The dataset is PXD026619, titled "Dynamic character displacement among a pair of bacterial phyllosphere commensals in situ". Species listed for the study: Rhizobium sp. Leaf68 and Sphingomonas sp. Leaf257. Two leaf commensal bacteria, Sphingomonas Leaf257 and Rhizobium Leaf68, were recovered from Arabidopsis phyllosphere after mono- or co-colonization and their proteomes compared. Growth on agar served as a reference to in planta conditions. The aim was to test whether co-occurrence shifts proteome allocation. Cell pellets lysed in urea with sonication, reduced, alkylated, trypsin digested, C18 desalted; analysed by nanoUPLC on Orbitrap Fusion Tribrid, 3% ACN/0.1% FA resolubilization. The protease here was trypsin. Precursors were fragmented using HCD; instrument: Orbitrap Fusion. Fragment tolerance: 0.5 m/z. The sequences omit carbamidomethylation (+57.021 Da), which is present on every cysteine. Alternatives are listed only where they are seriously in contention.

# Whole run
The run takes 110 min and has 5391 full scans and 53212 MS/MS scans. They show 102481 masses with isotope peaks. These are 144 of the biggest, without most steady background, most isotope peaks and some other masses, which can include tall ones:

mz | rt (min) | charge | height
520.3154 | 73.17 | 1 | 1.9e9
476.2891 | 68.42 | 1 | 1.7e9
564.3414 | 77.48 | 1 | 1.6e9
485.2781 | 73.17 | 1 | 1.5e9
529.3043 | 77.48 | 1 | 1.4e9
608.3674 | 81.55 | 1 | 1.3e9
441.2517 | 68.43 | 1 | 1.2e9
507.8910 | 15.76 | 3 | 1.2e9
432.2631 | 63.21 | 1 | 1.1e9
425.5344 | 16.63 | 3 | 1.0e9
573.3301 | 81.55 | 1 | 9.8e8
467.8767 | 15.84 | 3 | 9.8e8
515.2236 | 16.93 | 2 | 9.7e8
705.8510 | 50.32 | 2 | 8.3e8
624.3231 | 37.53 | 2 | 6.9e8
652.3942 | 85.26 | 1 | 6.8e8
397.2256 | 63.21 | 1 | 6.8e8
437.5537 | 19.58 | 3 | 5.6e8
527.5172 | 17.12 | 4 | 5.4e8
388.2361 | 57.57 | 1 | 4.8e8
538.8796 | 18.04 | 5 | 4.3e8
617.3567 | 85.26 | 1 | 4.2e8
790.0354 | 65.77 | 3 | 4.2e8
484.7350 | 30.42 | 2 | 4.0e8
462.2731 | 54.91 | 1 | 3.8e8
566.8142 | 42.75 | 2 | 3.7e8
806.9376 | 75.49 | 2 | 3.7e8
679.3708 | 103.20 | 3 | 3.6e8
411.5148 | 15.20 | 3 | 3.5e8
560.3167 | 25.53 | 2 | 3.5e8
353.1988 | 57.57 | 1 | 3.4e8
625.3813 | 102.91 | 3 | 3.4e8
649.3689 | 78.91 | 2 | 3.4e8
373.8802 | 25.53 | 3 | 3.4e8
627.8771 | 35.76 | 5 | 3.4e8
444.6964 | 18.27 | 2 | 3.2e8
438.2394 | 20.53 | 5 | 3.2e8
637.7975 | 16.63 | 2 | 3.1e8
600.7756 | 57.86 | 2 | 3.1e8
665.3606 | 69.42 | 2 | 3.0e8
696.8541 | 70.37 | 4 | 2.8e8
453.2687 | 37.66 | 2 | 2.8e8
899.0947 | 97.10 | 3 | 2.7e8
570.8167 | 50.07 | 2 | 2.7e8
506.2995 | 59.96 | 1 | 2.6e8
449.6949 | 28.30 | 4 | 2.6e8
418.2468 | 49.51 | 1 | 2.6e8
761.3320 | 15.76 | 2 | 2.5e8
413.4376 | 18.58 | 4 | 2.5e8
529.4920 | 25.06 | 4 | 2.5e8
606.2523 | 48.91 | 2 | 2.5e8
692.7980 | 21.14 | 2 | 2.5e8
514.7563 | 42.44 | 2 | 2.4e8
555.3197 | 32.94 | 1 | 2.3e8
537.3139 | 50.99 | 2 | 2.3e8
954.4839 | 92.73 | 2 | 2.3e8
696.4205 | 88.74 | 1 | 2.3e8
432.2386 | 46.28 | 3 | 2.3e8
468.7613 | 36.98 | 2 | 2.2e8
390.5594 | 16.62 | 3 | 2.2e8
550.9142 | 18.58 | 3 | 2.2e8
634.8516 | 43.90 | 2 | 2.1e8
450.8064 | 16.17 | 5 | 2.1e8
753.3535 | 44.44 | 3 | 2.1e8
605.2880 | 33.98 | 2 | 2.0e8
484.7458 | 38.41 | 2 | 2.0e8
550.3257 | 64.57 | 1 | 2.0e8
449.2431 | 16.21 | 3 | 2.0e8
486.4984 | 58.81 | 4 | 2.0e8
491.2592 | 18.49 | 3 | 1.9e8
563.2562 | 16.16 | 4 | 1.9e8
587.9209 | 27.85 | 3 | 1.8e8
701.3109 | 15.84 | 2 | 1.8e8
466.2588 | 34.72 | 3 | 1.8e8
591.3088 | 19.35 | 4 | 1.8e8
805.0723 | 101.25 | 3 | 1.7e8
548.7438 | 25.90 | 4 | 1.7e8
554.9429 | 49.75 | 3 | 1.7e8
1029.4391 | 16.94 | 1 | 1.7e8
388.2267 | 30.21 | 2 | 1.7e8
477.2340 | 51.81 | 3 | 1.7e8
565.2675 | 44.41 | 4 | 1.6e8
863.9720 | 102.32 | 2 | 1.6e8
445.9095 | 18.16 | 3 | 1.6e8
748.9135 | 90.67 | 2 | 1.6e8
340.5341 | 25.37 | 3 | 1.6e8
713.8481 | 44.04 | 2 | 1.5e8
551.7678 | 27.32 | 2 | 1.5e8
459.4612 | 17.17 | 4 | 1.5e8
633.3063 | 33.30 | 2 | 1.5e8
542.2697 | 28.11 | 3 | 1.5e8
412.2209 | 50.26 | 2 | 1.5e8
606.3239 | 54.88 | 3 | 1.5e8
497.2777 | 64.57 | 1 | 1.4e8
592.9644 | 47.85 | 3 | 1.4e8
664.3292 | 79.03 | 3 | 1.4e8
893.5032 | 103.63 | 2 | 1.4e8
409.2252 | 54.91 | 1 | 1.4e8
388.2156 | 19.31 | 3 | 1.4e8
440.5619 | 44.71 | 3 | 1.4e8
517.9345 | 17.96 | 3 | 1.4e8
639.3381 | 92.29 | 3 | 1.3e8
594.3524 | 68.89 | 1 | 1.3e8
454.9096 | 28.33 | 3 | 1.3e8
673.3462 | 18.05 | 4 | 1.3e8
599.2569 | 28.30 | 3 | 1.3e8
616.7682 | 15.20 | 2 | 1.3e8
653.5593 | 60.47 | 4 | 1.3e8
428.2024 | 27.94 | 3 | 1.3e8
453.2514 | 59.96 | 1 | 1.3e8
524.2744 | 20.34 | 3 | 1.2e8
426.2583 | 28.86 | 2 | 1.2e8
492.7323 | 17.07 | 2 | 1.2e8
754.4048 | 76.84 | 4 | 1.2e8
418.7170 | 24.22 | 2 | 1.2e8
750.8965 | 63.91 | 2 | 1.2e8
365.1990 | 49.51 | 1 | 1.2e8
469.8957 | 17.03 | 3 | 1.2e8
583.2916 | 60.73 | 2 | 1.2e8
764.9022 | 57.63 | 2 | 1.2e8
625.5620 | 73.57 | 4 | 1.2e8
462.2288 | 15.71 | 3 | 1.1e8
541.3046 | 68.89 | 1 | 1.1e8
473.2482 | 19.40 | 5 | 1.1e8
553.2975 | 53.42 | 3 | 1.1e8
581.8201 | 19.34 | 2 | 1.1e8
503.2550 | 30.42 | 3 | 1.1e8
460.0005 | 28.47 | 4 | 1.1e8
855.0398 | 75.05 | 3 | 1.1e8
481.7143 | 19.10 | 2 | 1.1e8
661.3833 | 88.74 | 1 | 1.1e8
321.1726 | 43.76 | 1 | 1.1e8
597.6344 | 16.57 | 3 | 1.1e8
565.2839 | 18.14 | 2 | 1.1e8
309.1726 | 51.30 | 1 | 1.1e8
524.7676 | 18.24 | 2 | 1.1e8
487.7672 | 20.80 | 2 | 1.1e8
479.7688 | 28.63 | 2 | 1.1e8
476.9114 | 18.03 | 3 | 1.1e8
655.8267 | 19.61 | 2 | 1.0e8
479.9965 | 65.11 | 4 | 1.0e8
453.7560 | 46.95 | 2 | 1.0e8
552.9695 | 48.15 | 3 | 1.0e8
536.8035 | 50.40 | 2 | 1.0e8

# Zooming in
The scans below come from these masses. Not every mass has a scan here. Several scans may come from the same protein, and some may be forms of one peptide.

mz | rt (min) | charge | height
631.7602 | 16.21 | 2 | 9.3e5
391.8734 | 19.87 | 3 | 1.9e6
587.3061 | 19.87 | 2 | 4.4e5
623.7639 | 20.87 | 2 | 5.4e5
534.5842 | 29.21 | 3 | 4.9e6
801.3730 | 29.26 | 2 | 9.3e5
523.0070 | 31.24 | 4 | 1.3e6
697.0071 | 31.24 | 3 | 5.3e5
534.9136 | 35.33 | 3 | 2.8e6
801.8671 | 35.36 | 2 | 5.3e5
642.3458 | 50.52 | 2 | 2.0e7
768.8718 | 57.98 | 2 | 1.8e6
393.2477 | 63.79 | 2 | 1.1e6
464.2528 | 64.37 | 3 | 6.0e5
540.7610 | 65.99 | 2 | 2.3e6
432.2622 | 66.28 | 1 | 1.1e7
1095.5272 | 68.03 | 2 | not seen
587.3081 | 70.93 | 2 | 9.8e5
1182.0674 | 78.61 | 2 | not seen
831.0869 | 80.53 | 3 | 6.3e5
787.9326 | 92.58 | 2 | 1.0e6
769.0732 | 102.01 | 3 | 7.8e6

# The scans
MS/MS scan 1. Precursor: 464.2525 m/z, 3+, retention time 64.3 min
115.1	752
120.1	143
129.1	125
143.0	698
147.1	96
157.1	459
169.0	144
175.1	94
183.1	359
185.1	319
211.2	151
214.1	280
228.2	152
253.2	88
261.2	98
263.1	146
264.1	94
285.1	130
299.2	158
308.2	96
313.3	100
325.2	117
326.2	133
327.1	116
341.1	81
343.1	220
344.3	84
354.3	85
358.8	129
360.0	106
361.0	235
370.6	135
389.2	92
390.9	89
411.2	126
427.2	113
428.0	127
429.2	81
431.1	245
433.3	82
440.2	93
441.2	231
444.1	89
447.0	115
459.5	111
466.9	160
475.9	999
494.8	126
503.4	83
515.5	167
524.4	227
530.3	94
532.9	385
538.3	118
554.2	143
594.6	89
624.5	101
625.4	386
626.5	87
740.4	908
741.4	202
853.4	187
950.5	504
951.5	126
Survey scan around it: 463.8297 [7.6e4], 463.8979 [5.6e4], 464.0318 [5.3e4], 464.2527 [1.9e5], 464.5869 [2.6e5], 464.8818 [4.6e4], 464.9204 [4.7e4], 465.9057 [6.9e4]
Candidate peptides:
  AAALNPIDALRHE (confidence 0.99)
Peak annotations: 115.1 [a2], 143.0 [b2 or y2 2+], 214.1 [b3], 285.1 [y2], 313.3 [y5 2+], 326.2 [b7 2+], 427.2 [y7 2+], 441.2 [y3 or b5], 466.9 [b10-H2O 2+ or y8-H2O 2+], 475.9 [y8 2+ or b10 2+], 532.9 [y9 2+], 538.3 [b6], 554.2 [y4], 625.4 [y5], 626.5 [y5 isotope], 740.4 [y6], 741.4 [y6 isotope], 853.4 [y7], 950.5 [y8 or b10]

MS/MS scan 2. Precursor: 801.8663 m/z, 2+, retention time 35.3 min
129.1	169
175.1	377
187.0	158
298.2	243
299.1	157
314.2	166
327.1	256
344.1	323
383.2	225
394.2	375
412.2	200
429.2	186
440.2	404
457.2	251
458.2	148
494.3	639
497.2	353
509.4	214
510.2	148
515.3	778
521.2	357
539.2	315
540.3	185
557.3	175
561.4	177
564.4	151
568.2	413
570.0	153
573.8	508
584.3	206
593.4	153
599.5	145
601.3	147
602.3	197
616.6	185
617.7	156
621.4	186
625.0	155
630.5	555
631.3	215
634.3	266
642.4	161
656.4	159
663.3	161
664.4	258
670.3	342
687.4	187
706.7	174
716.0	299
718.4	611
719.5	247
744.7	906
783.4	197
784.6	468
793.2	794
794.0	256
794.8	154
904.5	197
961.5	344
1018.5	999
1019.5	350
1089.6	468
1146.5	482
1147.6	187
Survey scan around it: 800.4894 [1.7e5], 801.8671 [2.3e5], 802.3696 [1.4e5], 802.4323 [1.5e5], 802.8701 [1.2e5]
Candidate peptides:
  N(deam)GGNLGAGGSVSHGFDR (confidence 0.90)
  NGGN(deam)LGAGGSVSHGFDR (confidence 0.05)
Peak annotations under the best match: 175.1 [y1], 327.1 [b4-NH3], 344.1 [b4], 429.2 [a5], 440.2 [b5-NH3], 457.2 [b5], 494.3 [y4], 497.2 [b6-NH3], 557.3 [a7], 568.2 [b7-NH3], 573.8 [y12 2+], 630.5 [y13 2+], 631.3 [y5], 642.4 [b8], 687.4 [y14 2+], 716.0 [y15 2+], 718.4 [y6], 719.5 [y6 isotope], 744.7 [y16 2+], 793.2 [precursor-H2O 2+], 904.5 [y8], 961.5 [y9], 1018.5 [y10], 1019.5 [y10 isotope], 1089.6 [y11], 1146.5 [y12], 1147.6 [y12 isotope]

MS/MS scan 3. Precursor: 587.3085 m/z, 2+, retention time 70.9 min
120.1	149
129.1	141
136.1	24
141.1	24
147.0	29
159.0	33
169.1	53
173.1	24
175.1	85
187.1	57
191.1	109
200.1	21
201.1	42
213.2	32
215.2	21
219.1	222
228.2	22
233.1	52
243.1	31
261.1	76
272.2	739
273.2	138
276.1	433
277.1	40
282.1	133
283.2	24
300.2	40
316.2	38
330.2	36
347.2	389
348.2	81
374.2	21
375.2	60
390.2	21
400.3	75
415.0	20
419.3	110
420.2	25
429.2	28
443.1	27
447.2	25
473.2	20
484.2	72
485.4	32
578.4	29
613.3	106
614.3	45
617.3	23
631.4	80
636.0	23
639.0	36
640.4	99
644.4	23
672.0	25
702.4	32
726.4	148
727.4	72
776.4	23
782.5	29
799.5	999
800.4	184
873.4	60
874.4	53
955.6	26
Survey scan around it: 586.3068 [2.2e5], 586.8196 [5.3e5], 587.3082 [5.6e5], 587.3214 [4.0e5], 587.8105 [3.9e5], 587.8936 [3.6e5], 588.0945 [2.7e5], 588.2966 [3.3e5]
Candidate peptides:
  FAGVPAPDMLR (confidence 0.95)
Peak annotations: 175.1 [y1], 191.1 [a2], 201.1 [b2-H2O], 219.1 [b2], 276.1 [b3], 316.2 [y5 2+], 347.2 [a4], 375.2 [b4], 400.3 [y7 2+], 419.3 [y3], 420.2 [y3 isotope], 613.3 [y5-H2O], 631.4 [y5], 640.4 [b7], 702.4 [y6], 782.5 [y7-NH3], 799.5 [y7], 800.4 [y7 isotope], 955.6 [y9]

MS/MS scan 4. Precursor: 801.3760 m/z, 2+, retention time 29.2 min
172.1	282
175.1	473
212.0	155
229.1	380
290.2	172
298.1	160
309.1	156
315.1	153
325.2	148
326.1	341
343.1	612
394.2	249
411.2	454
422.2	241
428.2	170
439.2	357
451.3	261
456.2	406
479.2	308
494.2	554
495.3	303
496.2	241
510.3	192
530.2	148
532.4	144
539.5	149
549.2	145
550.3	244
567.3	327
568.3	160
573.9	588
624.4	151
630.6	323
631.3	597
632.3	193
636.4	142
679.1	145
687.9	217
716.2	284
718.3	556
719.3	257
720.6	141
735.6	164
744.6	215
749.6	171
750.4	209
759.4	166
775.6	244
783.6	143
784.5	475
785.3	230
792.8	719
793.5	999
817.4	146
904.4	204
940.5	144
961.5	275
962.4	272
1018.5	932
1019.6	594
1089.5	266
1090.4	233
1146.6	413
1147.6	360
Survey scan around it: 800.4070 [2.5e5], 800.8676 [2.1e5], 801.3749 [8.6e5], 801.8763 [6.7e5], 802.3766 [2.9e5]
Against scan 2, the neutral mass is about 0.98 Da lighter. Shared peaks include scan 2's y8, y9, y10, y11, y12, y12 2+, y13 2+ and y16 2+.
Candidate peptides:
  NGGNLGAGGSVSHGFDR (confidence 0.99)
Peak annotations: 172.1 [b2], 175.1 [y1], 212.0 [b3-NH3], 229.1 [b3], 290.2 [y2], 315.1 [a4], 325.2 [b4-H2O], 326.1 [b4-NH3], 343.1 [b4], 428.2 [a5], 439.2 [b5-NH3], 456.2 [b5], 494.2 [y4], 567.3 [b7-NH3], 568.3 [b7-NH3 isotope], 573.9 [y12 2+], 624.4 [b8-NH3], 630.6 [y13 2+], 631.3 [y5], 632.3 [y5 isotope], 718.3 [y6], 719.3 [y6 isotope], 744.6 [y16 2+], 792.8 [precursor-H2O 2+], 817.4 [y7], 904.4 [y8], 961.5 [y9], 1018.5 [y10], 1019.6 [y10 isotope], 1089.5 [y11], 1090.4 [y11 isotope], 1146.6 [y12], 1147.6 [y12 isotope]

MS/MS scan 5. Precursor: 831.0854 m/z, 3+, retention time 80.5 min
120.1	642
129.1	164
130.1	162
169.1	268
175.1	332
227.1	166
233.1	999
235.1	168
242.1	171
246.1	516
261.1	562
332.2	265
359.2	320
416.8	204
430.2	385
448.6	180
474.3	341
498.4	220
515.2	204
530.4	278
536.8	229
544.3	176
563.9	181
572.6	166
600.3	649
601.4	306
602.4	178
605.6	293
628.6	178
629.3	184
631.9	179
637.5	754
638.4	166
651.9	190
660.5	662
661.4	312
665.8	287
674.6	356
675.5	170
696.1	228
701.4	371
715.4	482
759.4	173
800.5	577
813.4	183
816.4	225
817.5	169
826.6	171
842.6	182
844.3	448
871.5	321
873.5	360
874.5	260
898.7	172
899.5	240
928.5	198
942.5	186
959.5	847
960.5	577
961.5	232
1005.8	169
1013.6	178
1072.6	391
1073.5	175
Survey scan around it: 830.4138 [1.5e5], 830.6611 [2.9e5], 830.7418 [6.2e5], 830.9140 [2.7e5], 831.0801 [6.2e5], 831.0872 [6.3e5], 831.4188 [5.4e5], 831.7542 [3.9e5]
Candidate peptides: unidentified

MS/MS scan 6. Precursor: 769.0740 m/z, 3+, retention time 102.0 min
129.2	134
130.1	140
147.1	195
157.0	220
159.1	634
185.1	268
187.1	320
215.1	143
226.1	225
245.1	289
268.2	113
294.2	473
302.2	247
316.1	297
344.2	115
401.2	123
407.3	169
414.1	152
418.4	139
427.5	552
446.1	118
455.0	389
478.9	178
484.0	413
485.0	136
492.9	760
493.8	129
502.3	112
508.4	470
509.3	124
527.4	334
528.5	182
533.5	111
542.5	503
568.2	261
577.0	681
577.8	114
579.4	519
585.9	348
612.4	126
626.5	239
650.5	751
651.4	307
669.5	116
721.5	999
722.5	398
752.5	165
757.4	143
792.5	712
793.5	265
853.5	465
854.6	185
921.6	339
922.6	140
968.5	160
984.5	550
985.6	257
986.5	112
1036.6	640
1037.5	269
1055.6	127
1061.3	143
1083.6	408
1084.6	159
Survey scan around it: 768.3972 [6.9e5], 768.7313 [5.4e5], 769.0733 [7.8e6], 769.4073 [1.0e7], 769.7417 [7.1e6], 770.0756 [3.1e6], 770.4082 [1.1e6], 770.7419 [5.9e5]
Candidate peptides:
  LAWRPQTMVSVDEAAAATLFK (confidence 0.99)
Peak annotations: 129.2 [y1-H2O], 130.1 [y1-NH3], 147.1 [y1], 159.1 [immonium W], 185.1 [b2], 294.2 [y2], 407.3 [y3], 427.5 [b7 2+], 492.9 [b8 2+], 508.4 [y4], 527.4 [b4], 542.5 [b9 2+], 568.2 [y11 2+], 577.0 [b10-H2O 2+], 579.4 [y5], 585.9 [b10 2+], 626.5 [b11-H2O 2+], 650.5 [y6], 651.4 [y6 isotope], 721.5 [y7], 722.5 [y7 isotope], 752.5 [b6], 757.4 [b13 2+], 792.5 [y8], 793.5 [y8 isotope], 853.5 [b7], 854.6 [b7 isotope], 921.6 [y9], 922.6 [y9 isotope], 984.5 [b8], 985.6 [b8 isotope], 1036.6 [y10], 1037.5 [y10 isotope], 1055.6 [a9], 1061.3 [y19 2+], 1083.6 [b9], 1084.6 [b9 isotope]

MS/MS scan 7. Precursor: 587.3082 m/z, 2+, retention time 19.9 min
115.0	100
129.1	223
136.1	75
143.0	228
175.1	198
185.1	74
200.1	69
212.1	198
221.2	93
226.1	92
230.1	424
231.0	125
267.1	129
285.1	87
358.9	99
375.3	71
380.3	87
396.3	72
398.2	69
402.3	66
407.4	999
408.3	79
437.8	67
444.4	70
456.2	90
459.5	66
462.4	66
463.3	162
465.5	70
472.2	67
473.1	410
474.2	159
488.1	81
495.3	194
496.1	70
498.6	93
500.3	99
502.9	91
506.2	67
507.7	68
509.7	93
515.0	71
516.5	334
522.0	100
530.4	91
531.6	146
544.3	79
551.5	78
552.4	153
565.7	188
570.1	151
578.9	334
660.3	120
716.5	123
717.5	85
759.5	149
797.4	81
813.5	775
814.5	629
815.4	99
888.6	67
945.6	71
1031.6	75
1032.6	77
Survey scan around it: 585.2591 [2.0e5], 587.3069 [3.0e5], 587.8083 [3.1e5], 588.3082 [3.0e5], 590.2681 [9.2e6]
Candidate peptides:
  AASMPKDNIAR (confidence 0.85)
Peak annotations: 115.0 [a2], 143.0 [b2], 175.1 [y1], 212.1 [b3-H2O], 230.1 [b3], 358.9 [y6 2+], 398.2 [y7-H2O 2+], 407.4 [y7 2+], 456.2 [y4-NH3], 473.1 [y4], 474.2 [y4 isotope], 500.3 [b10 2+], 516.5 [y9 2+], 716.5 [y6], 797.4 [b8-H2O], 813.5 [y7], 815.4 [b8], 1031.6 [y9]

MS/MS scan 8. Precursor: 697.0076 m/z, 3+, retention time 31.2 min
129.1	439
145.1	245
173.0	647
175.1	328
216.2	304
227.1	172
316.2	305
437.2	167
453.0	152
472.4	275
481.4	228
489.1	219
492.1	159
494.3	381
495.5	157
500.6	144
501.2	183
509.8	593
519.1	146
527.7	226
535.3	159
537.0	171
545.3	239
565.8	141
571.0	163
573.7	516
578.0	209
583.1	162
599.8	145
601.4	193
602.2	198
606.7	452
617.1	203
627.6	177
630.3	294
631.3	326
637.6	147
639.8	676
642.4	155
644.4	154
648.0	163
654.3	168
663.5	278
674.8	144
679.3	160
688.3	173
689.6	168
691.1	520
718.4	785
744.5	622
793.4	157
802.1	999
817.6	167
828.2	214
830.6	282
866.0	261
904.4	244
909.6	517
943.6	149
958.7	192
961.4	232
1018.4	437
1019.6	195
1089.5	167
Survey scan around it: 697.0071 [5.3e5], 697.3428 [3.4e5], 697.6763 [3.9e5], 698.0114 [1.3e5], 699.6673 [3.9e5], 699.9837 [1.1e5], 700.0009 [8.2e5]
Against scan 2, this peptide measures about 486.28 Da heavier. The peaks in common include scan 2's y6, y8, y9, y10, y11, y12 2+, y13 2+ and y16 2+. Moved by the same mass: scan 2's b5 to 943.6 (b10 here).
Candidate peptides:
  TAVSKN(deam)GGNLGAGGSVSHGFDR (confidence 0.90)
  TAVSKNGGN(deam)LGAGGSVSHGFDR (confidence 0.05)
Peak annotations under the best match: 145.1 [a2], 173.0 [b2], 175.1 [y1], 316.2 [y5 2+], 437.2 [y3], 472.4 [b10 2+], 481.4 [y9 2+], 494.3 [y4], 495.5 [y4 isotope], 501.2 [b11 2+], 509.8 [y10 2+], 545.3 [y11 2+], 573.7 [y12 2+], 602.2 [b6], 606.7 [y19 3+], 630.3 [y13 2+], 631.3 [y5], 639.8 [y20 3+], 688.3 [a8], 691.1 [precursor-H2O 3+], 718.4 [y6], 744.5 [y16 2+], 802.1 [y17 2+], 866.0 [y18 2+], 904.4 [y8], 909.6 [y19 2+], 943.6 [b10], 961.4 [y9], 1018.4 [y10], 1019.6 [y10 isotope], 1089.5 [y11]

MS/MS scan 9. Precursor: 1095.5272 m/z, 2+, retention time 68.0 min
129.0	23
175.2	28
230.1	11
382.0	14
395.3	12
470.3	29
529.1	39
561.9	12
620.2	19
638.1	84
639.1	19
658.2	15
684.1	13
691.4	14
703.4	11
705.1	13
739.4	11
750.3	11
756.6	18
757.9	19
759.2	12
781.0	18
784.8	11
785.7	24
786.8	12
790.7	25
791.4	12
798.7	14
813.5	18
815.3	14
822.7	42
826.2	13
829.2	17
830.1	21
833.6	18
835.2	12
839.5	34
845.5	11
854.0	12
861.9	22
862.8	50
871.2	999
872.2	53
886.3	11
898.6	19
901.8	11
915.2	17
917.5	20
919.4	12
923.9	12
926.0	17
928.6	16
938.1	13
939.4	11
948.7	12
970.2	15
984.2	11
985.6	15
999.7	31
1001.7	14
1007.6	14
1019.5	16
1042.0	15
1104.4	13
Candidate peptides: unassigned

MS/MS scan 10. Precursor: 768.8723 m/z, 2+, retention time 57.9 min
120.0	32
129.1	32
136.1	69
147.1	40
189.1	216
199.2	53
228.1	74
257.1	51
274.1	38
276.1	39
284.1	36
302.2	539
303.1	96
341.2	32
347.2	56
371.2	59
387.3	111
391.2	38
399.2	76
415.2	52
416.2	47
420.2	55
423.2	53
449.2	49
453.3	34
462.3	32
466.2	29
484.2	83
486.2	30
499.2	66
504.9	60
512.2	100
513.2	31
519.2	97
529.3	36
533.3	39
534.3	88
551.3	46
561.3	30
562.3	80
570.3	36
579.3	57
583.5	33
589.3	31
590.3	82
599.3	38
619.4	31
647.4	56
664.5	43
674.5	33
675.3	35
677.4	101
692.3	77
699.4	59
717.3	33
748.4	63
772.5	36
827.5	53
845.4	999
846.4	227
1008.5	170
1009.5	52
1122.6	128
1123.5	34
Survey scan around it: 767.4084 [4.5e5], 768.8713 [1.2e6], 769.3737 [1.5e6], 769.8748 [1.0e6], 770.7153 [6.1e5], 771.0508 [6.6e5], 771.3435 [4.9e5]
Candidate peptides:
  MGLINYPASAGDAEK (confidence 0.99)
Peak annotations: 129.1 [y1-H2O], 136.1 [immonium Y], 147.1 [y1], 189.1 [b2], 274.1 [a3], 276.1 [y2], 284.1 [b3-H2O], 302.2 [b3], 347.2 [y3], 387.3 [a4], 415.2 [b4], 423.2 [y9 2+], 462.3 [y4], 504.9 [y10 2+], 512.2 [b5-NH3], 513.2 [b5-NH3 isotope], 519.2 [y5], 529.3 [b5], 590.3 [y6], 674.5 [b6-H2O], 675.3 [b6-NH3], 677.4 [y7], 692.3 [b6], 748.4 [y8], 845.4 [y9], 846.4 [y9 isotope], 1008.5 [y10], 1009.5 [y10 isotope], 1122.6 [y11], 1123.5 [y11 isotope]

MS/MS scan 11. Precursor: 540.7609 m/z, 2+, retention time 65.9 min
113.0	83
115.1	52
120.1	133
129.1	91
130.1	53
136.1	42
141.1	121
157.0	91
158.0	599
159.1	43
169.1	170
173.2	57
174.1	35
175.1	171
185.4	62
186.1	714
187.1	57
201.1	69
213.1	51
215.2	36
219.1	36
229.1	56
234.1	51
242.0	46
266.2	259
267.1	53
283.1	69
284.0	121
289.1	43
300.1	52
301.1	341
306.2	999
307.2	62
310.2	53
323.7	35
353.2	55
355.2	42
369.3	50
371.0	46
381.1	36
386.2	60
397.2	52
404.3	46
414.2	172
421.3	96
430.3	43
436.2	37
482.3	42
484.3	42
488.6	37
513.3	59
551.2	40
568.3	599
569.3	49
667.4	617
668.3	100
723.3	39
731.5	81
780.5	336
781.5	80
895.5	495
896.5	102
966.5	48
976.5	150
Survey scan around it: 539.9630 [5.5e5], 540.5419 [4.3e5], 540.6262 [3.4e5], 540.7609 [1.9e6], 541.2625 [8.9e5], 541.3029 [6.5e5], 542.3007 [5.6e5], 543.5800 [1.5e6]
Candidate peptides:
  NADLVFDMR (confidence 0.99)
Peak annotations: 120.1 [immonium F], 157.0 [y1-H2O], 158.0 [a2], 169.1 [b2-NH3], 175.1 [y1], 186.1 [b2], 283.1 [b3-H2O], 284.0 [b3-NH3], 289.1 [y2-NH3], 301.1 [b3], 306.2 [y2], 386.2 [a4], 397.2 [b4-NH3], 404.3 [y3-NH3], 414.2 [b4], 421.3 [y3], 513.3 [b5], 551.2 [y4-NH3], 568.3 [y4], 569.3 [y4 isotope], 667.4 [y5], 668.3 [y5 isotope], 780.5 [y6], 781.5 [y6 isotope], 895.5 [y7], 896.5 [y7 isotope], 966.5 [y8]

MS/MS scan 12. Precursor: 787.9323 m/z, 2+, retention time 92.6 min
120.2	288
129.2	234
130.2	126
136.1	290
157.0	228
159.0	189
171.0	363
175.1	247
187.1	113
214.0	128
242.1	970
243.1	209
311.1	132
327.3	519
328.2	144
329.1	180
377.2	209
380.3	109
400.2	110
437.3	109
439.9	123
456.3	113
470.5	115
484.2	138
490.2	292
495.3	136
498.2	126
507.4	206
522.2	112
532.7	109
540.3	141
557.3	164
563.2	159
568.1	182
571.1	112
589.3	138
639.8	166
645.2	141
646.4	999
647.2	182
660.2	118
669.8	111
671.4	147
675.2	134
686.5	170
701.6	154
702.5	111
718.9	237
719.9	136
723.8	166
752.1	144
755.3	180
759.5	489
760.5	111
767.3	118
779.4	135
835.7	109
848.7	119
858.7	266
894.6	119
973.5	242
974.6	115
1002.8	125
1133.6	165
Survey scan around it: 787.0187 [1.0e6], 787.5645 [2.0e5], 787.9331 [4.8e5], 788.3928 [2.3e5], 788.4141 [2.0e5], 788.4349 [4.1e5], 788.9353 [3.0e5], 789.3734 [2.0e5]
Candidate peptides:
  IGAISCDVIGVLTTR (confidence 0.98)
Peak annotations: 171.0 [b2], 175.1 [y1], 242.1 [b3], 327.3 [a4], 377.2 [y3], 380.3 [y7 2+], 490.2 [y4], 589.3 [y5], 646.4 [y6], 647.2 [y6 isotope], 759.5 [y7], 760.5 [y7 isotope], 858.7 [y8], 973.5 [y9], 974.6 [y9 isotope], 1133.6 [y10]

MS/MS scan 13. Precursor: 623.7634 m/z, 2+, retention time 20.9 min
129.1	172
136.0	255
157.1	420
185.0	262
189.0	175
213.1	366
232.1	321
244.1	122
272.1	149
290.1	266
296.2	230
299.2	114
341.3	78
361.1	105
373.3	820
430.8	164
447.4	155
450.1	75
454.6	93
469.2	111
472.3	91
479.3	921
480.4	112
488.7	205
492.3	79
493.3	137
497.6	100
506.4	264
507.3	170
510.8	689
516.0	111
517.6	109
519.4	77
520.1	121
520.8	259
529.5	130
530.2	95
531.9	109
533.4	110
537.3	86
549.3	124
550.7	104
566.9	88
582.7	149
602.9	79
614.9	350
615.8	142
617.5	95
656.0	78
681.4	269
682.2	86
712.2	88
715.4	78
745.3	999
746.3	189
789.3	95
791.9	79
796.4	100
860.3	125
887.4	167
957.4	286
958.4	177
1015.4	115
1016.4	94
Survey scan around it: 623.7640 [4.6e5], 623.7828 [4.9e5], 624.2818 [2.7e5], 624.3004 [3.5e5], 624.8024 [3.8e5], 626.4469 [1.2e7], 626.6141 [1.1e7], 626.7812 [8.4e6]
Candidate peptides:
  MGTPDPDM(ox)NPR (confidence 0.99)
Peak annotations: 157.1 [y1-H2O], 189.0 [b2], 272.1 [y2 or b3-H2O], 290.1 [b3], 373.3 [y6 2+], 430.8 [y7 2+], 479.3 [y8 2+], 533.4 [y4], 614.9 [precursor-H2O 2+], 745.3 [y6], 746.3 [y6 isotope], 860.3 [y7], 957.4 [y8], 958.4 [y8 isotope]

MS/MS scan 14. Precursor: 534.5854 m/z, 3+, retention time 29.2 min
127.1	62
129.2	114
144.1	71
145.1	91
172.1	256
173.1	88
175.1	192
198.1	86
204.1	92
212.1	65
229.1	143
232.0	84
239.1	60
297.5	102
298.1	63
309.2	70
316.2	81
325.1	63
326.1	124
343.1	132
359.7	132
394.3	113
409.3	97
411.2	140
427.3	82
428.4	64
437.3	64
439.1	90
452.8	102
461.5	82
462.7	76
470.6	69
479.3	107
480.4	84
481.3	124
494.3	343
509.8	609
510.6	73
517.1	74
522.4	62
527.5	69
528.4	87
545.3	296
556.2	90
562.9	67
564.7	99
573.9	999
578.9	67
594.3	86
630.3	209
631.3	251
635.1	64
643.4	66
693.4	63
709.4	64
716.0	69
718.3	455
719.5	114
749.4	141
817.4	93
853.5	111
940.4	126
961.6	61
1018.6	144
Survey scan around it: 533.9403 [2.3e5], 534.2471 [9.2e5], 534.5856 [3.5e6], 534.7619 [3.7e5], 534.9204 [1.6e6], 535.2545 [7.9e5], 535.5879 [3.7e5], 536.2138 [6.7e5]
The same neutral mass as scan 4, in a different charge state and at about the same time. Recurring here: scan 4's y4, y5, y6, y7, y9, y10, y12 2+ and y13 2+.
Candidate peptides:
  NGGNLGAGGSVSHGFDR (confidence 0.99)
Peak annotations: 144.1 [a2], 172.1 [b2], 175.1 [y1], 212.1 [b3-NH3], 229.1 [b3], 316.2 [y5 2+], 325.1 [b4-H2O], 326.1 [b4-NH3], 343.1 [b4], 359.7 [y6 2+], 409.3 [y7 2+], 437.3 [y3], 439.1 [b5-NH3], 452.8 [y8 2+], 481.3 [y9 2+], 494.3 [y4], 509.8 [y10 2+], 545.3 [y11 2+], 556.2 [a7], 573.9 [y12 2+], 630.3 [y13 2+], 631.3 [y5], 716.0 [y15 2+], 718.3 [y6], 719.5 [y6 isotope], 817.4 [y7], 961.6 [y9], 1018.6 [y10]

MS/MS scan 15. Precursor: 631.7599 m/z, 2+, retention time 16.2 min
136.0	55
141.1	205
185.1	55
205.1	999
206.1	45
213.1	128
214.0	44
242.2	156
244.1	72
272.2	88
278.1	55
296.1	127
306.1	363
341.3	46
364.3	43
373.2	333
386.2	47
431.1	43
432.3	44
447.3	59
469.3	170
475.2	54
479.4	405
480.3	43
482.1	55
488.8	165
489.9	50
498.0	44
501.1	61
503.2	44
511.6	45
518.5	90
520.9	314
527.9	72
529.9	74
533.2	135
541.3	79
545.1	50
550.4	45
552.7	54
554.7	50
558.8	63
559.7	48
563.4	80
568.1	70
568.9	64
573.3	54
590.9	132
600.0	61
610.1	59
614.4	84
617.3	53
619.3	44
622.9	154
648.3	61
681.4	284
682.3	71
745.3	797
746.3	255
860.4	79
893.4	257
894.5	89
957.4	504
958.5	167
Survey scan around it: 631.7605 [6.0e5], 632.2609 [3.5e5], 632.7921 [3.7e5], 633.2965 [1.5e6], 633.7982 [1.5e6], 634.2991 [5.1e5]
Against scan 13, the neutral mass is about 15.99 Da heavier. Shared peaks include that scan's y4, y6, y6 2+, y7, y8 and y8 2+. Shifted by that mass: scan 13's b2 to 205.1, b3 to 306.1.
Candidate peptides:
  M(ox)GTPDPDM(ox)NPR (confidence 0.99)
Peak annotations: 205.1 [b2], 272.2 [y2], 278.1 [a3], 306.1 [b3], 373.2 [y6 2+], 386.2 [y3], 479.4 [y8 2+], 520.9 [y9-H2O 2+], 533.2 [y4], 622.9 [precursor-H2O 2+], 648.3 [y5], 745.3 [y6], 746.3 [y6 isotope], 860.4 [y7], 957.4 [y8], 958.5 [y8 isotope]

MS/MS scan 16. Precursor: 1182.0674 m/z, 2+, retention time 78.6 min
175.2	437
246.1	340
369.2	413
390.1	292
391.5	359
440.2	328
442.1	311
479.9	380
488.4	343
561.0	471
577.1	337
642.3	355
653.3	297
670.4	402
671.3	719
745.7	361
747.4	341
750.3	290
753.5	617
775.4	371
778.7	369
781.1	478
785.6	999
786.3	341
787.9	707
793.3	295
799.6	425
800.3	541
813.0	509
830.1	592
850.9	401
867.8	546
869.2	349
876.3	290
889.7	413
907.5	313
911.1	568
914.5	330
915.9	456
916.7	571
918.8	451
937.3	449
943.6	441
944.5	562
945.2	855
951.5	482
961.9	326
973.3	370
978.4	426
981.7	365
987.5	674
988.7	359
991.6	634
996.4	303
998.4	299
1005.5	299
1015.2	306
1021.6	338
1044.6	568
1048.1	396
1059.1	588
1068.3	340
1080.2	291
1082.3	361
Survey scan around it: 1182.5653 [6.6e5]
Candidate peptides: unknown

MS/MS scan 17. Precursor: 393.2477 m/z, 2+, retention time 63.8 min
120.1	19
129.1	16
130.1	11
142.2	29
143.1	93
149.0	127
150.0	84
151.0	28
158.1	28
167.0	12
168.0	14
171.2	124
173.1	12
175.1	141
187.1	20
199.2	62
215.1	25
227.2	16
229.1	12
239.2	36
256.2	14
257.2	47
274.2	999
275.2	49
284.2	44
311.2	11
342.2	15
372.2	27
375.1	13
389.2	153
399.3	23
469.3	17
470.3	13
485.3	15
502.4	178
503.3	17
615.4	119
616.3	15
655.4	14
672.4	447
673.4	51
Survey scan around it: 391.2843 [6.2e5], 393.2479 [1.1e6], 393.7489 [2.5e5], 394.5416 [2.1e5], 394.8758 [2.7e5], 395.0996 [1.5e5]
Candidate peptides:
  LGLLDVR (confidence 0.85)
  GLILVDR (confidence 0.10)
Peak annotations under the best match: 143.1 [a2], 158.1 [y1-NH3], 171.2 [b2], 175.1 [y1], 257.2 [y2-NH3], 274.2 [y2], 284.2 [b3], 372.2 [y3-NH3], 389.2 [y3], 502.4 [y4], 503.3 [y4 isotope], 615.4 [y5], 616.3 [y5 isotope], 672.4 [y6], 673.4 [y6 isotope]

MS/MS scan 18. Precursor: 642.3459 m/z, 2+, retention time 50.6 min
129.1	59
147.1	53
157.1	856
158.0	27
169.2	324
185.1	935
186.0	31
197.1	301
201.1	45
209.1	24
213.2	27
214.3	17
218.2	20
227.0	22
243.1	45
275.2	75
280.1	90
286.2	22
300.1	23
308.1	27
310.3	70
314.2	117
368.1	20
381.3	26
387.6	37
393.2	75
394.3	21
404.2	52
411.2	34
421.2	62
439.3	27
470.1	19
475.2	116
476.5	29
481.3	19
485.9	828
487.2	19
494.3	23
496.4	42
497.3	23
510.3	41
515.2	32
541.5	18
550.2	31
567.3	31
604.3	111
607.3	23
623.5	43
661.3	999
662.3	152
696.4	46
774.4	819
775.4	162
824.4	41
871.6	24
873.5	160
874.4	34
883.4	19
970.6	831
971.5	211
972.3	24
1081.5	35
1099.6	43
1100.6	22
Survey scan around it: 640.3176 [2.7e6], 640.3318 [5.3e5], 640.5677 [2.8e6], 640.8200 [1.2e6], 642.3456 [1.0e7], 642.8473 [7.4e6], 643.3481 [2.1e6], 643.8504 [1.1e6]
Candidate peptides:
  ALEPVLGEAEGAK (confidence 0.99)
Peak annotations: 129.1 [y1-H2O], 147.1 [y1], 157.1 [a2], 185.1 [b2], 201.1 [y2-NH3], 218.2 [y2], 275.2 [y3], 286.2 [a3], 314.2 [b3], 393.2 [b4-H2O], 394.3 [b4-H2O isotope], 404.2 [y4], 411.2 [b4], 475.2 [y5], 485.9 [y10 2+], 510.3 [b5], 550.2 [y11 2+], 604.3 [y6], 623.5 [b6], 661.3 [y7], 662.3 [y7 isotope], 774.4 [y8], 775.4 [y8 isotope], 873.5 [y9], 874.4 [y9 isotope], 970.6 [y10], 971.5 [y10 isotope], 1081.5 [y11-H2O], 1099.6 [y11], 1100.6 [y11 isotope]

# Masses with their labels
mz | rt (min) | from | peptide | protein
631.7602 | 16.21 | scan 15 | M(ox)GTPDPDM(ox)NPR | Probable transcriptional regulatory protein HKX05_14860 (A0A147J5U5)
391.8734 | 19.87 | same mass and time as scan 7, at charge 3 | AASMPKDNIAR | Probable transcriptional regulatory protein HKX05_14860 (A0A147J5U5)
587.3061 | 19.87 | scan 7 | AASMPKDNIAR | Probable transcriptional regulatory protein HKX05_14860 (A0A147J5U5)
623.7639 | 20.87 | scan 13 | MGTPDPDM(ox)NPR | Probable transcriptional regulatory protein HKX05_14860 (A0A147J5U5)
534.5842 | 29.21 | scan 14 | NGGNLGAGGSVSHGFDR | Probable transcriptional regulatory protein HKX05_14860 (A0A147J5U5)
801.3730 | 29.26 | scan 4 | NGGNLGAGGSVSHGFDR | Probable transcriptional regulatory protein HKX05_14860 (A0A147J5U5)
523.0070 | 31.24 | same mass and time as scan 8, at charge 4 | TAVSKN(deam)GGNLGAGGSVSHGFDR (site uncertain) | Probable transcriptional regulatory protein HKX05_14860 (A0A147J5U5)
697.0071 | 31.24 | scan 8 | TAVSKN(deam)GGNLGAGGSVSHGFDR (site uncertain) | Probable transcriptional regulatory protein HKX05_14860 (A0A147J5U5)
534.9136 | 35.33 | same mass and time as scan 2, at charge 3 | N(deam)GGNLGAGGSVSHGFDR (site uncertain) | Probable transcriptional regulatory protein HKX05_14860 (A0A147J5U5)
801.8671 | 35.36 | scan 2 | N(deam)GGNLGAGGSVSHGFDR (site uncertain) | Probable transcriptional regulatory protein HKX05_14860 (A0A147J5U5)
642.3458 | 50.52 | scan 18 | ALEPVLGEAEGAK | Probable transcriptional regulatory protein HKX05_14860 (A0A147J5U5)
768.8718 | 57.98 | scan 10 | MGLINYPASAGDAEK | Probable transcriptional regulatory protein HKX05_14860 (A0A147J5U5)
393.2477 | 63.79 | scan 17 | LGLLDVR | cysH
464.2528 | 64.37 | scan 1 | AAALNPIDALRHE | ABC transporter permease (A0A147HZD0)
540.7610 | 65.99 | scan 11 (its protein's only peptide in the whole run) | NADLVFDMR | rapZ (rests on one peptide)
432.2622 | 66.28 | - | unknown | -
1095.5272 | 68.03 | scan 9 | unknown | -
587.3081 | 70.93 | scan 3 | FAGVPAPDMLR | cysH
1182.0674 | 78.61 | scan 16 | unknown | -
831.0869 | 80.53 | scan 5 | unknown | -
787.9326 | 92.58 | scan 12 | IGAISCDVIGVLTTR | ABC transporter permease (A0A147HZD0)
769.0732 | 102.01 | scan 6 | LAWRPQTMVSVDEAAAATLFK | Probable transcriptional regulatory protein HKX05_14860 (A0A147J5U5)

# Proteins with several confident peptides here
- Scans 1 and 12: 2 peptides of ABC transporter permease (HKX05_15980, A0A147HZD0, Sphingomonas sanguinis). These scans cover residues 175-189 and 389-401 of its 401 residues.
- Scans 2, 4, 6, 7, 8, 10, 13, 14, 15 and 18: 7 peptides of Probable transcriptional regulatory protein HKX05_14860 (HKX05_14860, A0A147J5U5, Sphingomonas sanguinis). These scans cover residues 38-48, 58-68, 114-150 and 185-218 of its 247 residues.
- Scans 3 and 17: 2 peptides of Adenosine 5'-phosphosulfate reductase (cysH, A0A7Y7URF4, Sphingomonas sanguinis). These scans cover residues 27-37 and 97-103 of its 245 residues.